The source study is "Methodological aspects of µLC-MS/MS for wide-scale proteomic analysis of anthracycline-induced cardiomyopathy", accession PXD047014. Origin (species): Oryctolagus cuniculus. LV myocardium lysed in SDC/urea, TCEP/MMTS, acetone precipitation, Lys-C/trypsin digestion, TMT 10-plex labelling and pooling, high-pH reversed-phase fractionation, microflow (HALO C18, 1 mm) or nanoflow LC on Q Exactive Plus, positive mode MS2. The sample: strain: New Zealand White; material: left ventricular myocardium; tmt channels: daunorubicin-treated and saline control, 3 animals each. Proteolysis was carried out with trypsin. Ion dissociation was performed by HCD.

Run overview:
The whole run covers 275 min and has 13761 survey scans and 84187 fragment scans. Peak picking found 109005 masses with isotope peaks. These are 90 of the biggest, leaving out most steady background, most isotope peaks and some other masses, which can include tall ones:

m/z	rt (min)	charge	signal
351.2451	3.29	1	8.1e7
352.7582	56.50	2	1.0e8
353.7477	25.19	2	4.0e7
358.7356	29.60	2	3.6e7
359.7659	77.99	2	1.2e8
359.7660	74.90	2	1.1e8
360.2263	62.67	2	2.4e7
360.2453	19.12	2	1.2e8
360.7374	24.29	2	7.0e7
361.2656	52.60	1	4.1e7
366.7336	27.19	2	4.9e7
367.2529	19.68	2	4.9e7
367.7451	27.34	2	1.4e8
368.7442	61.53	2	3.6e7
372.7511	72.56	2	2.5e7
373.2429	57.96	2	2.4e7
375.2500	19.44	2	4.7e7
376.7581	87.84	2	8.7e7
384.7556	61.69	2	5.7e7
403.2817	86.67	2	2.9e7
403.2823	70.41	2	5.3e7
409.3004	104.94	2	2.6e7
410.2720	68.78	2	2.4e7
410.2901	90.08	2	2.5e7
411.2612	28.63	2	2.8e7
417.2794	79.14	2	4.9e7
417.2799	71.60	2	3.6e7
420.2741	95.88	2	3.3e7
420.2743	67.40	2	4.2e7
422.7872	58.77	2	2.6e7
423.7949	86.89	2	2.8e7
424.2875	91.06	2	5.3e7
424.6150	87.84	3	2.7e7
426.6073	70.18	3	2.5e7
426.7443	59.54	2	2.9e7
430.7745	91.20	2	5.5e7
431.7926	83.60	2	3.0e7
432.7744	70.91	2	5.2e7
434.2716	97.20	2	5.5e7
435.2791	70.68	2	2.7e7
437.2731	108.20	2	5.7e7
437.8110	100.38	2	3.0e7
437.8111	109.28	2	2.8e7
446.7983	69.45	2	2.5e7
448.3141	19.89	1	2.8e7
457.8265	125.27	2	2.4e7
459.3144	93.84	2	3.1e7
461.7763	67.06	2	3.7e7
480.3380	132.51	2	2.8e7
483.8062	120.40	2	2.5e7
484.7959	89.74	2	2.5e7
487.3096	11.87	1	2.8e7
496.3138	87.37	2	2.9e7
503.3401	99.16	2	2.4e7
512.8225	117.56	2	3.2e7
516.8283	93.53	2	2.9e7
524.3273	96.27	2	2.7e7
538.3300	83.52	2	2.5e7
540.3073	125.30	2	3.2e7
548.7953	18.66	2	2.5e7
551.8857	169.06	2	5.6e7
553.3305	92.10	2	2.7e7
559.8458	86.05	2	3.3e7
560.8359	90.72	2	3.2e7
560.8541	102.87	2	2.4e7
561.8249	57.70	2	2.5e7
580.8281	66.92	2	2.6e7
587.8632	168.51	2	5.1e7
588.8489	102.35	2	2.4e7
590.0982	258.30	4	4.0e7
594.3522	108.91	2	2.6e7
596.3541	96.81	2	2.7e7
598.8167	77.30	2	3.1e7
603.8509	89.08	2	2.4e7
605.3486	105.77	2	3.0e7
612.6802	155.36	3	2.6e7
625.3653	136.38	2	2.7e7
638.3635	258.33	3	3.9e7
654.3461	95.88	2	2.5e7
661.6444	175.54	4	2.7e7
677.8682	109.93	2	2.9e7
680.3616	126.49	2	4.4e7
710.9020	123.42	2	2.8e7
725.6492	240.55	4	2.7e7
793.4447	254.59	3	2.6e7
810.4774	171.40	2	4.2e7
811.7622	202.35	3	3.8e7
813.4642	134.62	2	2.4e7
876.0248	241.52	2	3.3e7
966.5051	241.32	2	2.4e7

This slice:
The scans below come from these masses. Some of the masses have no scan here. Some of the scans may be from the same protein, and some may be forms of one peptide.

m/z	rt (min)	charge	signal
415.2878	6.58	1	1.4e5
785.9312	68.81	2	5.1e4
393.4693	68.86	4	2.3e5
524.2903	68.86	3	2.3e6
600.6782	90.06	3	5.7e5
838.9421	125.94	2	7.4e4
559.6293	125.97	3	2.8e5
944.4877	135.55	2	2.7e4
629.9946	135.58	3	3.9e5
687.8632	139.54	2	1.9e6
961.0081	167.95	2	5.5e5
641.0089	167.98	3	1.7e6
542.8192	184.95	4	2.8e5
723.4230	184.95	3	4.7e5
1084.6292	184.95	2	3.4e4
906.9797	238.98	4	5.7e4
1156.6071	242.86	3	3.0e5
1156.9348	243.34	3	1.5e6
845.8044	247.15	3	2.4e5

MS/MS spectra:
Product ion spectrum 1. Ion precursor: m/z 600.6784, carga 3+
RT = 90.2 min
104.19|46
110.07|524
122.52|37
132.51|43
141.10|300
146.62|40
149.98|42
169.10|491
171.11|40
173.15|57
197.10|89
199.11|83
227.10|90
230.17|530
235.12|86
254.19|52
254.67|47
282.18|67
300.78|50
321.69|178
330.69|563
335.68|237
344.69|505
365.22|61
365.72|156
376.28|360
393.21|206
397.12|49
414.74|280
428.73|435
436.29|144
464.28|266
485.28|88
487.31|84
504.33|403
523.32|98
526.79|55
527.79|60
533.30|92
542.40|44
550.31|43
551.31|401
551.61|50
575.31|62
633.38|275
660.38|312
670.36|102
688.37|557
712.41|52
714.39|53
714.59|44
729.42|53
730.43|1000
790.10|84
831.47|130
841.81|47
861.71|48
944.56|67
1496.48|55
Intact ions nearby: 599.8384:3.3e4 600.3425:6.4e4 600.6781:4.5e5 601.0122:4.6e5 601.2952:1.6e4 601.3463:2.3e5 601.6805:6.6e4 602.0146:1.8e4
Leading candidate: [+229.1629]-PHSHPALTPEQK[+229.1629] 99%
Protein: Fructose-bisphosphate aldolase A (ALDOA, P00883)
Explained peaks: y_4 at 730.43; b_4 at 688.37; intact tag at 230.17; imm. H at 110.07; b_4(2+) at 344.69; int(PA) at 169.10; b_6(2+) at 428.73; y_2 at 504.33; b_3 at 551.31; y_1 at 376.28; a_4 at 660.38; int(PA-CO) at 141.10; y_3 at 633.38; b_2 at 464.28; b_4-H2O(2+) at 335.68; b_5(2+) at 393.21; y_4(2+) at 365.72; a_2 at 436.29; y_5 at 831.47; b_4-H2O at 670.36; a_3 at 523.32; b_3-H2O at 533.30; int(PE) at 227.10; b_7(2+) at 485.28; int(HP) at 235.12; y_2-NH3 at 487.31; int(TP) at 199.11; int(PAL) at 282.18; y_6 at 944.56; b_8-H2O(2+) at 526.79; y_4-H2O at 712.41; int(TP-CO) at 171.11

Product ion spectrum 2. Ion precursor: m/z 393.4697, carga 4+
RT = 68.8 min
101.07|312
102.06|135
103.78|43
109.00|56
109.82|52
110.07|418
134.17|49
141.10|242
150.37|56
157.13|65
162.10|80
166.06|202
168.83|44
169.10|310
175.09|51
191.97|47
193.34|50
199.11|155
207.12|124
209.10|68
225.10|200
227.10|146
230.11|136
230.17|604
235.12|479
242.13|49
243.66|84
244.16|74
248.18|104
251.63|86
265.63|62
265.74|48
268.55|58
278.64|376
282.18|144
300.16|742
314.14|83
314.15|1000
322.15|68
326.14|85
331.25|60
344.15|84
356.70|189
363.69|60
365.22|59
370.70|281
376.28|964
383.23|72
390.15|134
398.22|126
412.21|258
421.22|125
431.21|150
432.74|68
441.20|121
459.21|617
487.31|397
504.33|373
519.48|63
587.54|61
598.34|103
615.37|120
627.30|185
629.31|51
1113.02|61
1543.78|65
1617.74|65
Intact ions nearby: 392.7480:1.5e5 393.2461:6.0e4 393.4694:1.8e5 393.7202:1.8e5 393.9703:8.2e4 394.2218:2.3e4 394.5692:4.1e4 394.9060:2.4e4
Relative to scan 1, the neutral mass is about 229.16 Da lighter. Recurring here: that scan's y_1 and y_2. Shifted by that mass, divided by the ion's charge: scan 1's b_2 to 235.12, b_3 to 322.15, b_4 to 459.21, b_4(2+) to 230.11, b_5(2+) to 278.64.
Leading candidate: PHSHPALTPEQK[+229.1629] 99%
Protein: Fructose-bisphosphate aldolase A (ALDOA, P00883)
Explained peaks: b_6(2+) at 314.15; y_1 at 376.28; b_4 at 459.21; intact tag at 230.17; b_2 at 235.12; imm. H at 110.07; y_2-NH3 at 487.31; b_5(2+) at 278.64; y_2 at 504.33; imm. Q at 101.07; int(PA) at 169.10; b_7(2+) at 370.70; b_8-H2O(2+) at 412.21; int(PA-CO) at 141.10; int(HS) at 225.10; b_6 at 627.30; int(TP) at 199.11; a_4 at 431.21; int(PE) at 227.10; int(PAL) at 282.18; b_4(2+) at 230.11; imm. E at 102.06; b_8(2+) at 421.22; a_2 at 207.12; b_4-H2O at 441.20; y_3-H2O at 615.37; y_2-NH3(2+) at 244.16; int(PALT) at 383.23; b_3 at 322.15

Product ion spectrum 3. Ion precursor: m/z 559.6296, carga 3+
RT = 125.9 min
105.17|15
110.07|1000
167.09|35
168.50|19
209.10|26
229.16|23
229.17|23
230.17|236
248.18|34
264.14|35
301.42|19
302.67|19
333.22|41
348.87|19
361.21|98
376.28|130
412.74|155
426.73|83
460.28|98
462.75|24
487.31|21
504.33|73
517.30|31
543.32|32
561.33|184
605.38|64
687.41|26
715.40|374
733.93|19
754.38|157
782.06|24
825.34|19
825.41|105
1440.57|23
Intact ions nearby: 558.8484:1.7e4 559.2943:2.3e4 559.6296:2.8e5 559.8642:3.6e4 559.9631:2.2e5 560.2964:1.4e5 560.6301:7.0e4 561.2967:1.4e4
Leading candidate: [+229.1629]-MVTPGHAC[+45.9877]TQK[+229.1629] 99%
Protein: Fructose-bisphosphate aldolase A (ALDOA, P00883)
Explained peaks: imm. H at 110.07; b_5 at 715.40; intact tag at 230.17; b_3 at 561.33; y_4 at 754.38; y_1 at 376.28; y_5 at 825.41; b_1 at 361.21; b_2 at 460.28; b_6(2+) at 426.73; y_2 at 504.33; y_3 at 605.38; a_1 at 333.22; b_3-H2O at 543.32; a_5 at 687.41; int(HA) at 209.10; y_2-NH3 at 487.31

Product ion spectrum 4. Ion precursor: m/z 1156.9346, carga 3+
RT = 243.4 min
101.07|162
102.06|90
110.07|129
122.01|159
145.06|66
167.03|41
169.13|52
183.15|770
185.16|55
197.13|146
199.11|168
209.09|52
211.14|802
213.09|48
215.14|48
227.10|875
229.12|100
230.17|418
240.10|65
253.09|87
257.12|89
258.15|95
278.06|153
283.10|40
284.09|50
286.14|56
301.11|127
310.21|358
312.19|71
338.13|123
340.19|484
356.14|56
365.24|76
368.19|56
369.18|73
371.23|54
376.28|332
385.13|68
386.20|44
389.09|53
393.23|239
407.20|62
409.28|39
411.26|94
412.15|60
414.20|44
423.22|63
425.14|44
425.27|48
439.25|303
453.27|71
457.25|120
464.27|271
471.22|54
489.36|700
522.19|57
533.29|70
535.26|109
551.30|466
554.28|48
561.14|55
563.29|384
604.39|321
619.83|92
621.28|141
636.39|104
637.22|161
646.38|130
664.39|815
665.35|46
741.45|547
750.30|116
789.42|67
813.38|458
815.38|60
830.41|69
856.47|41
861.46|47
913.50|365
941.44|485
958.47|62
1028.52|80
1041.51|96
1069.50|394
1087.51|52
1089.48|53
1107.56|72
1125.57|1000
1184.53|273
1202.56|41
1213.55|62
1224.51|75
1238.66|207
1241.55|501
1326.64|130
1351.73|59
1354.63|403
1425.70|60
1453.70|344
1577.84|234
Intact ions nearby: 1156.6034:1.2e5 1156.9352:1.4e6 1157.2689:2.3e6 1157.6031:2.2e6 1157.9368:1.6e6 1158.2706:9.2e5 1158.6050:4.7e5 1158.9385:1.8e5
Leading candidate: [+229.1629]-YASIC[+45.9877]QQN[+0.9840]GIVPIVEPEILPDGDHDLK[+229.1629] 99%
Protein: Fructose-bisphosphate aldolase A (ALDOA, P00883)
Explained peaks: y_8 at 1125.57; int(EP) at 227.10; b_4 at 664.39; int(PI) at 211.14; int(PI-CO) at 183.15; y_2 at 489.36; y_4 at 741.45; b_9 at 1241.55; b_6 at 941.44; int(PEI) at 340.19; b_3 at 551.30; b_5 at 813.38; intact tag at 230.17; b_10 at 1354.63; b_7 at 1069.50; y_8(2+) at 563.29; y_6 at 913.50; int(IVP) at 310.21; b_11 at 1453.70; y_1 at 376.28; y_3 at 604.39; int(PIVE) at 439.25; b_8 at 1184.53; b_2 at 464.27; b_1 at 393.23; y_12 at 1577.84; y_9 at 1238.66; int(EP-CO) at 199.11; imm. Q at 101.07; int(PDGDHD) at 637.22; int(C[+45.9877]Q) at 278.06; int(VP) at 197.13; b_4-H2O at 646.38; a_10 at 1326.64; imm. H at 110.07; int(QN[+0.9840]G) at 301.11; int(EPE-H2O) at 338.13; y_6(2+) at 457.25; a_4 at 636.39; int(VE) at 229.12; a_7 at 1041.51; y_9(2+) at 619.83; imm. E at 102.06; int(QQ) at 257.12; int(DH) at 253.09; y_7 at 1028.52; a_1 at 365.24; b_9-NH3 at 1224.51; y_8-H2O at 1107.56; int(PEIL) at 453.27; b_3-H2O at 533.29; int(PDGD) at 385.13; y_12(2+) at 789.42; a_9 at 1213.55; y_10 at 1351.73; int(PDGDH) at 522.19; int(EPE) at 356.14; int(N[+0.9840]GI) at 286.14; y_4(2+) at 371.23; int(VP-CO) at 169.13; int(EP-H2O) at 209.09; int(PD) at 213.09; y_8-H2O(2+) at 554.28; int(PIVEPE) at 665.35; int(DGDH) at 425.14; int(QN[+0.9840]GI) at 414.20; y_5 at 856.47; int(VPIV) at 409.28

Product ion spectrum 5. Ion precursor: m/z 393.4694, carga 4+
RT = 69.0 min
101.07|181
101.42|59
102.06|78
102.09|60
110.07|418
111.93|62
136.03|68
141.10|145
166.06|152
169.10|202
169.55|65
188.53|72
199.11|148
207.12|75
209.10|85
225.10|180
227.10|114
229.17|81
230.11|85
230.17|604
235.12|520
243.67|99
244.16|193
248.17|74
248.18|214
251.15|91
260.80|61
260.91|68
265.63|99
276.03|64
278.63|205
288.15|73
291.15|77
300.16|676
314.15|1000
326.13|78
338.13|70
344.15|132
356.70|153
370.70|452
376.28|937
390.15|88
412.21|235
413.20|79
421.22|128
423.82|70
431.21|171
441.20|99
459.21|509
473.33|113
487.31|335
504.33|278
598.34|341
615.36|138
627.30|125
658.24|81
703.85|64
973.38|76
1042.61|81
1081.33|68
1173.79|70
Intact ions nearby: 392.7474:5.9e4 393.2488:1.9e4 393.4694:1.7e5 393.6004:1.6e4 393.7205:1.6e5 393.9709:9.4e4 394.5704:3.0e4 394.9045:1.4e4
Same precursor as scan 2 and at about the same time. The peaks in common include that scan's b_4(2+), b_5(2+), b_6, b_6(2+), b_7(2+), b_8(2+), y_1 and y_2.
Leading candidate: PHSHPALTPEQK[+229.1629] 99%
Protein: Fructose-bisphosphate aldolase A (ALDOA, P00883)
Explained peaks: b_6(2+) at 314.15; y_1 at 376.28; intact tag at 230.17; b_2 at 235.12; b_4 at 459.21; b_7(2+) at 370.70; imm. H at 110.07; y_2-NH3 at 487.31; y_2 at 504.33; b_8-H2O(2+) at 412.21; b_5(2+) at 278.63; int(PA) at 169.10; y_2-NH3(2+) at 244.16; imm. Q at 101.07; int(HS) at 225.10; a_4 at 431.21; int(TP) at 199.11; int(PA-CO) at 141.10; y_3-H2O at 615.36; b_8(2+) at 421.22; b_6 at 627.30; int(PE) at 227.10; b_4-H2O at 441.20; b_4(2+) at 230.11; imm. E at 102.06; a_2 at 207.12

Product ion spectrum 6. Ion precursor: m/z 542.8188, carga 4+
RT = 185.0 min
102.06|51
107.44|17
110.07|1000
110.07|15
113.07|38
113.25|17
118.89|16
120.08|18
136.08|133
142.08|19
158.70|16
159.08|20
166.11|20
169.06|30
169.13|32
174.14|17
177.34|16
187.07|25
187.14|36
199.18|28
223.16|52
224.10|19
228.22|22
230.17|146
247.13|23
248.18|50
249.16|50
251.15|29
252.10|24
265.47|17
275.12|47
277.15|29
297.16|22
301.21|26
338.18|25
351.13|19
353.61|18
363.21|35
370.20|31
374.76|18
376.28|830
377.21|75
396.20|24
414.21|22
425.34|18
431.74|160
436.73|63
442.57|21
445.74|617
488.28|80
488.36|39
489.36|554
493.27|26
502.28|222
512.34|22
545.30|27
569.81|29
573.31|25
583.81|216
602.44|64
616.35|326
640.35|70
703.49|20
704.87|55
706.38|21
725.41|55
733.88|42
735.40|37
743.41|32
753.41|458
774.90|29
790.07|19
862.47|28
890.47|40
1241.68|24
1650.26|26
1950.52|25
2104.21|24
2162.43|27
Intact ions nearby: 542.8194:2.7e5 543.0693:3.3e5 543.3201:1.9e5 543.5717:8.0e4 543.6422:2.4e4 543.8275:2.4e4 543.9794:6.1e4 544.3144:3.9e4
Leading candidate: [+229.1629]-ALSDHHIYLEGTLLK[+229.1629] 99%
Protein: Fructose-bisphosphate aldolase A (ALDOA, P00883)
Explained peaks: imm. H at 110.07; y_1 at 376.28; b_6(2+) at 445.74; y_2 at 489.36; b_5 at 753.41; b_4 at 616.35; b_7(2+) at 502.28; b_8(2+) at 583.81; intact tag at 230.17; imm. Y at 136.08; b_5(2+) at 377.21; b_9(2+) at 640.35; y_3 at 602.44; b_6-H2O(2+) at 436.73; b_10(2+) at 704.87; a_5 at 725.41; int(HI-CO) at 223.16; imm. E at 102.06; int(IY-CO) at 249.16; int(HH) at 275.12; b_6 at 890.47; b_5-H2O at 735.40; int(EG-H2O) at 169.06; int(HI) at 251.15; int(IY) at 277.15; b_12-H2O(2+) at 774.90; a_6 at 862.47; b_1 at 301.21; b_7-H2O(2+) at 493.27; int(EG) at 187.07; int(HH-CO) at 247.13; int(HIY) at 414.21; int(GT) at 159.08; y_4 at 703.49

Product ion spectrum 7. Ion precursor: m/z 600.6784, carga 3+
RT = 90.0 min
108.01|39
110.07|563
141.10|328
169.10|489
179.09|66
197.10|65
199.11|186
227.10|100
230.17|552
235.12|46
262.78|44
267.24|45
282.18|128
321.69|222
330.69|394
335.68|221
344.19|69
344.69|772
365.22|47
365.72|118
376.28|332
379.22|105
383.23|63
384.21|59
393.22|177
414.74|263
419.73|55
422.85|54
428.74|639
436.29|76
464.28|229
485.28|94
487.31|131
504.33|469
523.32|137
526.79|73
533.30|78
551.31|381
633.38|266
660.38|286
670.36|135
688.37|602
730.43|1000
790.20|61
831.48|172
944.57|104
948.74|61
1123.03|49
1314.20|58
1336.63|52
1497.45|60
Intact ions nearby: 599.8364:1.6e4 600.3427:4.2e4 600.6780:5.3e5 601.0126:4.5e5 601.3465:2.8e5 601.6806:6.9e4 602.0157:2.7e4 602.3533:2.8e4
Same precursor as scan 1 and at about the same time. The peaks in common include scan 1's b_7(2+), y_1, y_2, y_3, y_4, y_4(2+), y_5 and y_6.
Leading candidate: [+229.1629]-PHSHPALTPEQK[+229.1629] 99%
Protein: Fructose-bisphosphate aldolase A (ALDOA, P00883)
Explained peaks: y_4 at 730.43; b_4(2+) at 344.69; b_6(2+) at 428.74; b_4 at 688.37; imm. H at 110.07; intact tag at 230.17; int(PA) at 169.10; y_2 at 504.33; b_3 at 551.31; y_1 at 376.28; int(PA-CO) at 141.10; a_4 at 660.38; y_3 at 633.38; b_2 at 464.28; b_4-H2O(2+) at 335.68; int(TP) at 199.11; b_5(2+) at 393.22; y_5 at 831.48; a_3 at 523.32; b_4-H2O at 670.36; y_2-NH3 at 487.31; int(PAL) at 282.18; y_4(2+) at 365.72; y_6 at 944.57; int(PE) at 227.10; b_7(2+) at 485.28; b_3-H2O at 533.30; a_2 at 436.29; b_8-H2O(2+) at 526.79; int(PALT) at 383.23; b_5-H2O(2+) at 384.21; b_6-H2O(2+) at 419.73; int(HP) at 235.12

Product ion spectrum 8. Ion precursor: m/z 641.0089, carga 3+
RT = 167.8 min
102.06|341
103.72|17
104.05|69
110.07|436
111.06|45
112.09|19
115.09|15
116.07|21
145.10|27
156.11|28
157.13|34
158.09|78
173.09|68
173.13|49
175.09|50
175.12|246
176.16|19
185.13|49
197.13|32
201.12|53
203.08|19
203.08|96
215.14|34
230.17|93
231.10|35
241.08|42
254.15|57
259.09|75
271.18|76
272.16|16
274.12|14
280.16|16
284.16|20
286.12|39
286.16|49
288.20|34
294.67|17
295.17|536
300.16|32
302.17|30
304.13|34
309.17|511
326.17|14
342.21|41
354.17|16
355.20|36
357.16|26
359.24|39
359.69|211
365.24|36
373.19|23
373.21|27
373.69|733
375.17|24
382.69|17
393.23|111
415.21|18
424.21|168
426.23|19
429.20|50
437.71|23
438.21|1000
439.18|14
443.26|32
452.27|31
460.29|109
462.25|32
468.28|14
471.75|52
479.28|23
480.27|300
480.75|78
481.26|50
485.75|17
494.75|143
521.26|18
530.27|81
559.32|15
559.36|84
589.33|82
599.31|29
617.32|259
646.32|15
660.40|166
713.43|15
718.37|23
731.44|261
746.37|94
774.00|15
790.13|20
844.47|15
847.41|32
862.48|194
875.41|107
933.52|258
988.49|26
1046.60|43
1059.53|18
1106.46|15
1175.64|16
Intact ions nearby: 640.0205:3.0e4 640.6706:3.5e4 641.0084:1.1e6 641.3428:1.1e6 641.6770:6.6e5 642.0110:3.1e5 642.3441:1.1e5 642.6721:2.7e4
Leading candidate: [+229.1629]-YSHEEIAMATVTALR 99%
Protein: Fructose-bisphosphate aldolase A (ALDOA, P00883)
Explained peaks: b_5(2+) at 438.21; b_4(2+) at 373.69; b_3(2+) at 309.17; imm. H at 110.07; imm. E at 102.06; b_2 at 480.27; y_7 at 731.44; b_3 at 617.32; y_9 at 933.52; y_1 at 175.12; y_8 at 862.48; y_6 at 660.40; b_6(2+) at 494.75; b_1 at 393.23; y_4 at 460.29; b_5 at 875.41; int(AM) at 203.08; b_4 at 746.37; intact tag at 230.17; y_5 at 559.36; a_3 at 589.33; b_7(2+) at 530.27; y_1-NH3 at 158.09; y_2-NH3 at 271.18; int(EE) at 259.09; imm. M at 104.05; int(AT) at 173.09; int(ATV-H2O) at 254.15; int(TV) at 201.12; int(AM-CO) at 175.09; b_5-H2O(2+) at 429.20; int(IA) at 185.13; int(TV-CO) at 173.13; y_10 at 1046.60; int(EE-H2O) at 241.08; y_3-NH3 at 342.21; y_3 at 359.24; int(MAT-H2O) at 286.12; a_1 at 365.24; int(EE-CO) at 231.10; int(MAT) at 304.13; int(IA-CO) at 157.13; y_2 at 288.20; y_4-NH3 at 443.26; a_5 at 847.41; b_2-H2O at 462.25; b_3-H2O(2+) at 300.16; a_2 at 452.27; int(TVT) at 302.17; b_3-H2O at 599.31; int(AT-CO) at 145.10; int(ATVT) at 373.21; b_6 at 988.49; int(AMAT) at 375.17; a_4 at 718.37; int(TVT-H2O) at 284.16; imm. R-NH3 at 112.09; b_7 at 1059.53; b_7-H2O(2+) at 521.26; b_6-H2O(2+) at 485.75; int(ATV) at 272.16; y_11 at 1175.64; y_8-H2O at 844.47; y_7-H2O at 713.43; int(AMA) at 274.12

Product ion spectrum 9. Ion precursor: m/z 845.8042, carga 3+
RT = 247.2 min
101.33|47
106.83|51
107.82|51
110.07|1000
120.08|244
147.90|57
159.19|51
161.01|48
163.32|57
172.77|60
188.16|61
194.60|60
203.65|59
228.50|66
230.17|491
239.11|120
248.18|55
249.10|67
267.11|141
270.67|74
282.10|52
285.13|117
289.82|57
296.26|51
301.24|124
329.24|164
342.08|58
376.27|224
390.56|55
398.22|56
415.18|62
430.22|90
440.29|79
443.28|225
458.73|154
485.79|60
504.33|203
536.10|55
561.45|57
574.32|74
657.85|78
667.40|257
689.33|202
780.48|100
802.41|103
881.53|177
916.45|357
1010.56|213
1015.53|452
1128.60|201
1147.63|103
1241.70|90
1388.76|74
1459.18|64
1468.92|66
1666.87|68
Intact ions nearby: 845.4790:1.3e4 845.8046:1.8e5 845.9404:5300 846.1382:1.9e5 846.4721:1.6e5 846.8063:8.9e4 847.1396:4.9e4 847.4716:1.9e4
Leading candidate: [+229.1629]-VNPC[+45.9877]IGGVILFHETLYQK[+229.1629] 99%
Protein: Fructose-bisphosphate aldolase A (ALDOA, P00883)
Explained peaks: imm. H at 110.07; intact tag at 230.17; b_8 at 1015.53; b_7 at 916.45; y_3 at 667.40; imm. F at 120.08; b_2 at 443.28; y_1 at 376.27; y_6 at 1010.56; y_2 at 504.33; b_4 at 689.33; b_9 at 1128.60; y_5 at 881.53; b_1 at 329.24; int(HE) at 267.11; a_1 at 301.24; int(HE-CO) at 239.11; int(FH) at 285.13; y_7 at 1147.63; b_5 at 802.41; y_4 at 780.48; b_10 at 1241.70; y_7(2+) at 574.32; b_11 at 1388.76; int(HE-H2O) at 249.10; int(LFH) at 398.22

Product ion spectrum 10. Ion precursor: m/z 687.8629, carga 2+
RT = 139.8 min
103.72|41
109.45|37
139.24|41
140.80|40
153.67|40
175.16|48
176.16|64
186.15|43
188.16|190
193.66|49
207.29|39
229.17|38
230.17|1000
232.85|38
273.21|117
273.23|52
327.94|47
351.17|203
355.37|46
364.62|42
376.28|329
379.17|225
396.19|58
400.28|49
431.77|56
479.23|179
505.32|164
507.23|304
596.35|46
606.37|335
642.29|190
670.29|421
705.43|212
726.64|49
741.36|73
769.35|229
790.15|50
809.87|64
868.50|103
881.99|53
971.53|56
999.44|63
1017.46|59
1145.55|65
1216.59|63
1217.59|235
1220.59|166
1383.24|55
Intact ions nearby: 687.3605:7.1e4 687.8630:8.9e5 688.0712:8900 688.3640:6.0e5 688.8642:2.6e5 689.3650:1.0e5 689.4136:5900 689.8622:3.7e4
Leading candidate: [+229.1629]-C[+45.9877]QYVTEK[+229.1629] 99%
Protein: Fructose-bisphosphate aldolase A (ALDOA, P00883) (or a close relative)
Explained peaks: intact tag at 230.17; b_3 at 670.29; y_3 at 606.37; y_1 at 376.28; b_2 at 507.23; b_4 at 769.35; b_1 at 379.17; y_4 at 705.43; a_1 at 351.17; a_3 at 642.29; a_2 at 479.23; y_2 at 505.32; y_5 at 868.50; a_4 at 741.36; b_6 at 999.44

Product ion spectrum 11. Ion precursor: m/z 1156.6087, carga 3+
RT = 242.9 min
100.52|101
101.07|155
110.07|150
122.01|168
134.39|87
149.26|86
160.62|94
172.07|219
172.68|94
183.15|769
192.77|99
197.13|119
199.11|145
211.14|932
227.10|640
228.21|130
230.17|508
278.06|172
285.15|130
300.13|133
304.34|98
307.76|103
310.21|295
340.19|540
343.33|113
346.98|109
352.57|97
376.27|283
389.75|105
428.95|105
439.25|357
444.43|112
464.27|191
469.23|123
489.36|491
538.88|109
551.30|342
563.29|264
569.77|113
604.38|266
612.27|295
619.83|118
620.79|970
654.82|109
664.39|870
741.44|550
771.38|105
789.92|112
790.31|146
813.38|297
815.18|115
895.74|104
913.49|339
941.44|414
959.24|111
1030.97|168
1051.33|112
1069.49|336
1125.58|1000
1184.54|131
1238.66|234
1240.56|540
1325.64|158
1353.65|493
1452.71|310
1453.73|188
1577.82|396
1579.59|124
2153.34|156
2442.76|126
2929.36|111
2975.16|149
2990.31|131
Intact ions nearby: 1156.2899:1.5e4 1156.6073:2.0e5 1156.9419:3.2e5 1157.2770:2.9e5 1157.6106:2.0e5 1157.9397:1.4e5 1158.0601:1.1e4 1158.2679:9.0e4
Relative to scan 4, this peptide measures about 0.98 Da lighter. The peaks in common include that scan's y_3, y_4, y_6, y_8, y_8(2+), y_9, y_9(2+) and y_12. Shifted by that mass: that scan's b_9 to 1240.56, b_10 to 1353.65, b_11 to 1452.71.
Leading candidate: [+229.1629]-YASIC[+45.9877]QQNGIVPIVEPEILPDGDHDLK[+229.1629] 99%
Protein: Fructose-bisphosphate aldolase A (ALDOA, P00883)
Explained peaks: y_8 at 1125.58; int(PI) at 211.14; b_4 at 664.39; int(PI-CO) at 183.15; int(EP) at 227.10; y_4 at 741.44; int(PEI) at 340.19; b_9 at 1240.56; intact tag at 230.17; b_10 at 1353.65; y_2 at 489.36; b_6 at 941.44; y_12 at 1577.82; int(PIVE) at 439.25; b_3 at 551.30; y_6 at 913.49; b_7 at 1069.49; b_11 at 1452.71; b_5 at 813.38; int(IVP) at 310.21; y_1 at 376.27; y_3 at 604.38; y_8(2+) at 563.29; y_9 at 1238.66; int(NG) at 172.07; b_2 at 464.27; int(C[+45.9877]Q) at 278.06; a_10 at 1325.64; imm. Q at 101.07; imm. H at 110.07; int(EP-CO) at 199.11; int(QNG) at 300.13; int(NGI) at 285.15; int(EPEI) at 469.23; int(VP) at 197.13; y_9(2+) at 619.83

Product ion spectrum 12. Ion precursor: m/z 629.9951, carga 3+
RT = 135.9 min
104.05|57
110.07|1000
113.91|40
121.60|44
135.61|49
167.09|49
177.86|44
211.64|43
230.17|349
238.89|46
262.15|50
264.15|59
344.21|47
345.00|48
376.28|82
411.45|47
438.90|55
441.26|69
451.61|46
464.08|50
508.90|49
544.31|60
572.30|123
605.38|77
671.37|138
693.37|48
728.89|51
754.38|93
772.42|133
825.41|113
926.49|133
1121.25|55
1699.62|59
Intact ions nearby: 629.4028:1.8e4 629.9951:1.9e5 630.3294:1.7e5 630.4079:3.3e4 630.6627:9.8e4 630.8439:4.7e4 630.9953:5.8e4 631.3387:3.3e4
Compared with scan 3, this peptide measures about 211.10 Da heavier. Recurring here: scan 3's y_1, y_3, y_4 and y_5. Moved by the same mass: that scan's b_1 to 572.30 (b_3 here), b_2 to 671.37 (b_4 here), b_3 to 772.42 (b_5 here), b_5 to 926.49 (b_7 here).
Leading candidate: [+229.1629]-PNMVTPGHAC[+45.9877]TQK[+229.1629] 99%
Protein: Fructose-bisphosphate aldolase A (ALDOA, P00883)
Explained peaks: imm. H at 110.07; intact tag at 230.17; b_4 at 671.37; b_7 at 926.49; b_5 at 772.42; b_3 at 572.30; y_5 at 825.41; y_4 at 754.38; y_1 at 376.28; y_3 at 605.38; b_2 at 441.26; a_3 at 544.31; imm. M at 104.05

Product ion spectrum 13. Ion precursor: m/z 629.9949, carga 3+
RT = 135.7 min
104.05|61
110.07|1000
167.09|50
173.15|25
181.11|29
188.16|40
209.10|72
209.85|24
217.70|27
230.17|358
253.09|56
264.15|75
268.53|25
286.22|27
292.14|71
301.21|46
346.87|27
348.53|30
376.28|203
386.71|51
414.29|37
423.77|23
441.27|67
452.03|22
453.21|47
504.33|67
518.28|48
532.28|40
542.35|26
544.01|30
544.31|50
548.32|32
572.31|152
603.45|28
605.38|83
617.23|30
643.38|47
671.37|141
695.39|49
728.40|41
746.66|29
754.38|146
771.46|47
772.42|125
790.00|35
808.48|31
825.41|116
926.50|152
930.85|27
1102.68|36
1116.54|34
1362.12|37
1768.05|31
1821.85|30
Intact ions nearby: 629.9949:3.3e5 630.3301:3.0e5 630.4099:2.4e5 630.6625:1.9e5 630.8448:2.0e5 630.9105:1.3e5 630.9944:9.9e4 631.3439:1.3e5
Same precursor as scan 12 and at about the same time. Shared peaks include scan 12's b_3, b_4, b_5, b_7, y_1, y_3, y_4 and y_5.
Leading candidate: [+229.1629]-PNMVTPGHAC[+45.9877]TQK[+229.1629] 99%
Protein: Fructose-bisphosphate aldolase A (ALDOA, P00883)
Explained peaks: imm. H at 110.07; intact tag at 230.17; y_1 at 376.28; b_3 at 572.31; b_7 at 926.50; y_4 at 754.38; b_4 at 671.37; b_5 at 772.42; y_5 at 825.41; y_3 at 605.38; int(HA) at 209.10; int(PGH) at 292.14; b_2 at 441.27; y_2 at 504.33; imm. M at 104.05; a_3 at 544.31; a_4 at 643.38; b_8(2+) at 532.28; y_8 at 1116.54; int(HA-CO) at 181.11

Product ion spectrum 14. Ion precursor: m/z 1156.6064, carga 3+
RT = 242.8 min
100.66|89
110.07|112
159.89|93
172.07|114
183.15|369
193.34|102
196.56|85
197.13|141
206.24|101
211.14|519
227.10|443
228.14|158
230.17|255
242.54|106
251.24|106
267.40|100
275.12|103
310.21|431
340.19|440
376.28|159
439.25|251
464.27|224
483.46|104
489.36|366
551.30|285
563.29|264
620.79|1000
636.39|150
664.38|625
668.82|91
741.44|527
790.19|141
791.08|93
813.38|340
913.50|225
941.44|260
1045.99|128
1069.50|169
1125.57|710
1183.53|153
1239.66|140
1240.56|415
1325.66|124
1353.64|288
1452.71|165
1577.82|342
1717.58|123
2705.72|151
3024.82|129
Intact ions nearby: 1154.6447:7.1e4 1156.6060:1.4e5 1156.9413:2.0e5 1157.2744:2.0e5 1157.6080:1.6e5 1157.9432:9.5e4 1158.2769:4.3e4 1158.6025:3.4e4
Same precursor as scan 11 and at about the same time. Shared peaks include scan 11's b_11, y_1, y_2, y_4, y_6, y_8, y_8(2+) and y_12.
Leading candidate: [+229.1629]-YASIC[+45.9877]QQNGIVPIVEPEILPDGDHDLK[+229.1629] 99%
Protein: Fructose-bisphosphate aldolase A (ALDOA, P00883)
Explained peaks: y_8 at 1125.57; b_4 at 664.38; y_4 at 741.44; int(PI) at 211.14; int(EP) at 227.10; int(PEI) at 340.19; int(IVP) at 310.21; b_9 at 1240.56; int(PI-CO) at 183.15; y_2 at 489.36; y_12 at 1577.82; b_5 at 813.38; b_10 at 1353.64; b_3 at 551.30; y_8(2+) at 563.29; b_6 at 941.44; intact tag at 230.17; int(PIVE) at 439.25; y_6 at 913.50; b_2 at 464.27; b_7 at 1069.50; b_11 at 1452.71; y_1 at 376.28; b_8 at 1183.53; a_4 at 636.39; int(VP) at 197.13; a_10 at 1325.66; int(NG) at 172.07; imm. H at 110.07

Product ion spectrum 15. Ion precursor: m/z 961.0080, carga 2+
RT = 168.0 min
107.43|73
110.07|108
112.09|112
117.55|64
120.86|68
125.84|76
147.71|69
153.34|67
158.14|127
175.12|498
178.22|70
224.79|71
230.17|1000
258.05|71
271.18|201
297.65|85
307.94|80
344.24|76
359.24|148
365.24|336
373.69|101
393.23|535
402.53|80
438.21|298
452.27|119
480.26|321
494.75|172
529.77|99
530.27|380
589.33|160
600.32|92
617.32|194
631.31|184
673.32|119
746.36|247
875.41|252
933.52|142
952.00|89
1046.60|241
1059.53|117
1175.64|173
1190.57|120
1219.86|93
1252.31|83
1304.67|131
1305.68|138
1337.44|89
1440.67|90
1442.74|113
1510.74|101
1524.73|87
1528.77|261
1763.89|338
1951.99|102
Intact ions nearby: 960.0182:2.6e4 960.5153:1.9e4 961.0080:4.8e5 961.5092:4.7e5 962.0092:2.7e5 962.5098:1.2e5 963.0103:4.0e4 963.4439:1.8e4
The same neutral mass as scan 8, at another charge and at about the same time. Shared peaks include scan 8's b_5, b_7, b_7(2+), y_1, y_3, y_9, y_10 and y_11.
Leading candidate: [+229.1629]-YSHEEIAMATVTALR 99%
Protein: Fructose-bisphosphate aldolase A (ALDOA, P00883)
Explained peaks: intact tag at 230.17; b_1 at 393.23; y_1 at 175.12; b_7(2+) at 530.27; a_1 at 365.24; b_2 at 480.26; y_14 at 1528.77; b_5 at 875.41; b_4 at 746.36; y_10 at 1046.60; y_2-NH3 at 271.18; b_3 at 617.32; b_9(2+) at 631.31; y_11 at 1175.64; a_3 at 589.33; y_3 at 359.24; y_9 at 933.52; y_12 13C at 1305.68; y_12 at 1304.67; b_8 at 1190.57; a_2 at 452.27; b_7 at 1059.53; imm. R-NH3 at 112.09; imm. H at 110.07; prec-H2O(2+) at 952.00

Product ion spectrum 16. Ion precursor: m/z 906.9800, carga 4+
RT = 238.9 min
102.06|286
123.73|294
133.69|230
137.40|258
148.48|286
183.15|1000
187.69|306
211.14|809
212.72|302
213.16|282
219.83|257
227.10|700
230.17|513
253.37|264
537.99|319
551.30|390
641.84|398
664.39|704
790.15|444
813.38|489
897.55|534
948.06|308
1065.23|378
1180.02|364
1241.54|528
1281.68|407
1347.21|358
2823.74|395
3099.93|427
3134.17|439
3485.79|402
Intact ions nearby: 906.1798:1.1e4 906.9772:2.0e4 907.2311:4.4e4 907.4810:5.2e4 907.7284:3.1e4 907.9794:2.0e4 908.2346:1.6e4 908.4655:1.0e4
Relative to scan 4, the neutral mass is about 156.11 Da heavier. Shared peaks include scan 4's b_3, b_4, b_5 and b_9. Shifted by that mass: that scan's y_4 to 897.55 (y_5 here), y_8 to 1281.68 (y_9 here).
Leading candidate: [+229.1629]-YASIC[+45.9877]QQN[+0.9840]GIVPIVEPEILPDGDHDLK[+229.1629]R 55%
Protein: Fructose-bisphosphate aldolase A (ALDOA, P00883), if the peptide is right
Explained peaks: b_4 at 664.39; y_5 at 897.55; b_9 at 1241.54; intact tag at 230.17; b_5 at 813.38; y_9 at 1281.68; b_3 at 551.30; imm. E at 102.06

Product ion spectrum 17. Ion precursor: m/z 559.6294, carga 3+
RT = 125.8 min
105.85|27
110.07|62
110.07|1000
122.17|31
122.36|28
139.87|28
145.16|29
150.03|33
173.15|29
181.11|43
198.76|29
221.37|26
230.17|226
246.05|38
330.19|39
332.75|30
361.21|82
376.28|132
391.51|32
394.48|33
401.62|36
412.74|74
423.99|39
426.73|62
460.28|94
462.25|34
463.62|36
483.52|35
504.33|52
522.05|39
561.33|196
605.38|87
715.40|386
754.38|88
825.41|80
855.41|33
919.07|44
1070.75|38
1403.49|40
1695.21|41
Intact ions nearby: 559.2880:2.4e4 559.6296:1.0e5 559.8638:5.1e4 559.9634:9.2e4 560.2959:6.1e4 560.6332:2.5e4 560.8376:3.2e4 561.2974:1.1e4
Same precursor as scan 3 and at about the same time. Recurring here: that scan's b_3, b_5, b_6(2+), y_1, y_2, y_3, y_4 and y_5.
Leading candidate: [+229.1629]-MVTPGHAC[+45.9877]TQK[+229.1629] 99%
Protein: Fructose-bisphosphate aldolase A (ALDOA, P00883)
Explained peaks: imm. H at 110.07; b_5 at 715.40; intact tag at 230.17; b_3 at 561.33; y_1 at 376.28; b_2 at 460.28; y_4 at 754.38; y_3 at 605.38; b_1 at 361.21; y_5 at 825.41; b_6(2+) at 426.73; y_2 at 504.33; b_7(2+) at 462.25

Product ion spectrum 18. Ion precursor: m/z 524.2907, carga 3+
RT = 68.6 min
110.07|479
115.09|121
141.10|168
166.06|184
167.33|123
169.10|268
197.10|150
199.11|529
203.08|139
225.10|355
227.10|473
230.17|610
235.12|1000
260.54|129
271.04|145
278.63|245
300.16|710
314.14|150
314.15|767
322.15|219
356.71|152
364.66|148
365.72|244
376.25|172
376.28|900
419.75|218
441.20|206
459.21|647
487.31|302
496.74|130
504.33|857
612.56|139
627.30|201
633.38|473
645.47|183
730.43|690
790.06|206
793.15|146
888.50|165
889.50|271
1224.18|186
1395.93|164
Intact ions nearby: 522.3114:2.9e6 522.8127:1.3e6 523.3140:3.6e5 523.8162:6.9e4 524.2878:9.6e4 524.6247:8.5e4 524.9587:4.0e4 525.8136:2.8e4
Same neutral mass as scan 2, at another charge and at about the same time. Shared peaks include that scan's b_2, b_3, b_4, b_5(2+), b_6, b_6(2+), y_1 and y_2.
Leading candidate: PHSHPALTPEQK[+229.1629] 99%
Protein: Fructose-bisphosphate aldolase A (ALDOA, P00883)
Explained peaks: b_2 at 235.12; y_1 at 376.28; y_2 at 504.33; b_6(2+) at 314.15; y_4 at 730.43; b_4 at 459.21; intact tag at 230.17; int(TP) at 199.11; imm. H at 110.07; y_3 at 633.38; int(PE) at 227.10; int(HS) at 225.10; y_2-NH3 at 487.31; int(PA) at 169.10; b_5(2+) at 278.63; y_4(2+) at 365.72; b_3 at 322.15; b_4-H2O at 441.20; b_6 at 627.30; int(PA-CO) at 141.10; y_4-H2O(2+) at 356.71; int(HS-CO) at 197.10

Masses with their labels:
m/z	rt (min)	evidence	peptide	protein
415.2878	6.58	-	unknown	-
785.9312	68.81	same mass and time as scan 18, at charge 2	PHSHPALTPEQK[+229.1629]	ALDOA
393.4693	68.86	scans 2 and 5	PHSHPALTPEQK[+229.1629]	ALDOA
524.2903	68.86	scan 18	PHSHPALTPEQK[+229.1629]	ALDOA
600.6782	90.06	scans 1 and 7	[+229.1629]-PHSHPALTPEQK[+229.1629]	ALDOA
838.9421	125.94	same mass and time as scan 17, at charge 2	[+229.1629]-MVTPGHAC[+45.9877]TQK[+229.1629]	ALDOA
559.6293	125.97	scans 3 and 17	[+229.1629]-MVTPGHAC[+45.9877]TQK[+229.1629]	ALDOA
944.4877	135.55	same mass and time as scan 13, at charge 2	[+229.1629]-PNMVTPGHAC[+45.9877]TQK[+229.1629]	ALDOA
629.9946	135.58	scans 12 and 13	[+229.1629]-PNMVTPGHAC[+45.9877]TQK[+229.1629]	ALDOA
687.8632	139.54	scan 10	[+229.1629]-C[+45.9877]QYVTEK[+229.1629]	ALDOA (or a close relative)
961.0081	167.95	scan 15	[+229.1629]-YSHEEIAMATVTALR	ALDOA
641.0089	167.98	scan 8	[+229.1629]-YSHEEIAMATVTALR	ALDOA
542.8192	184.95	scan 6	[+229.1629]-ALSDHHIYLEGTLLK[+229.1629]	ALDOA
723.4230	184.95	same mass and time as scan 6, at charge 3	[+229.1629]-ALSDHHIYLEGTLLK[+229.1629]	ALDOA
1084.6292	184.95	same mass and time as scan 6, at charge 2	[+229.1629]-ALSDHHIYLEGTLLK[+229.1629]	ALDOA
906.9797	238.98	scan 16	[+229.1629]-YASIC[+45.9877]QQN[+0.9840]GIVPIVEPEILPDGDHDLK[+229.1629]R (uncertain)	ALDOA, if the peptide is right
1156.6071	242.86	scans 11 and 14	[+229.1629]-YASIC[+45.9877]QQNGIVPIVEPEILPDGDHDLK[+229.1629]	ALDOA
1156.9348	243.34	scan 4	[+229.1629]-YASIC[+45.9877]QQN[+0.9840]GIVPIVEPEILPDGDHDLK[+229.1629]	ALDOA
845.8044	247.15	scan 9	[+229.1629]-VNPC[+45.9877]IGGVILFHETLYQK[+229.1629]	ALDOA

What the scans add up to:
- Scans 1, 2, 3, 4, 5, 6, 7, 8, 9, 10, 11, 12, 13, 14, 15, 17 and 18: 8 peptides of Fructose-bisphosphate aldolase A (ALDOA, P00883). These scans cover residues 2-13, 70-87, 174-200, 202-208 and 216-258 of its 364 residues. 1 of the peptides could also come from a close relative. Scan 16 may belong here too.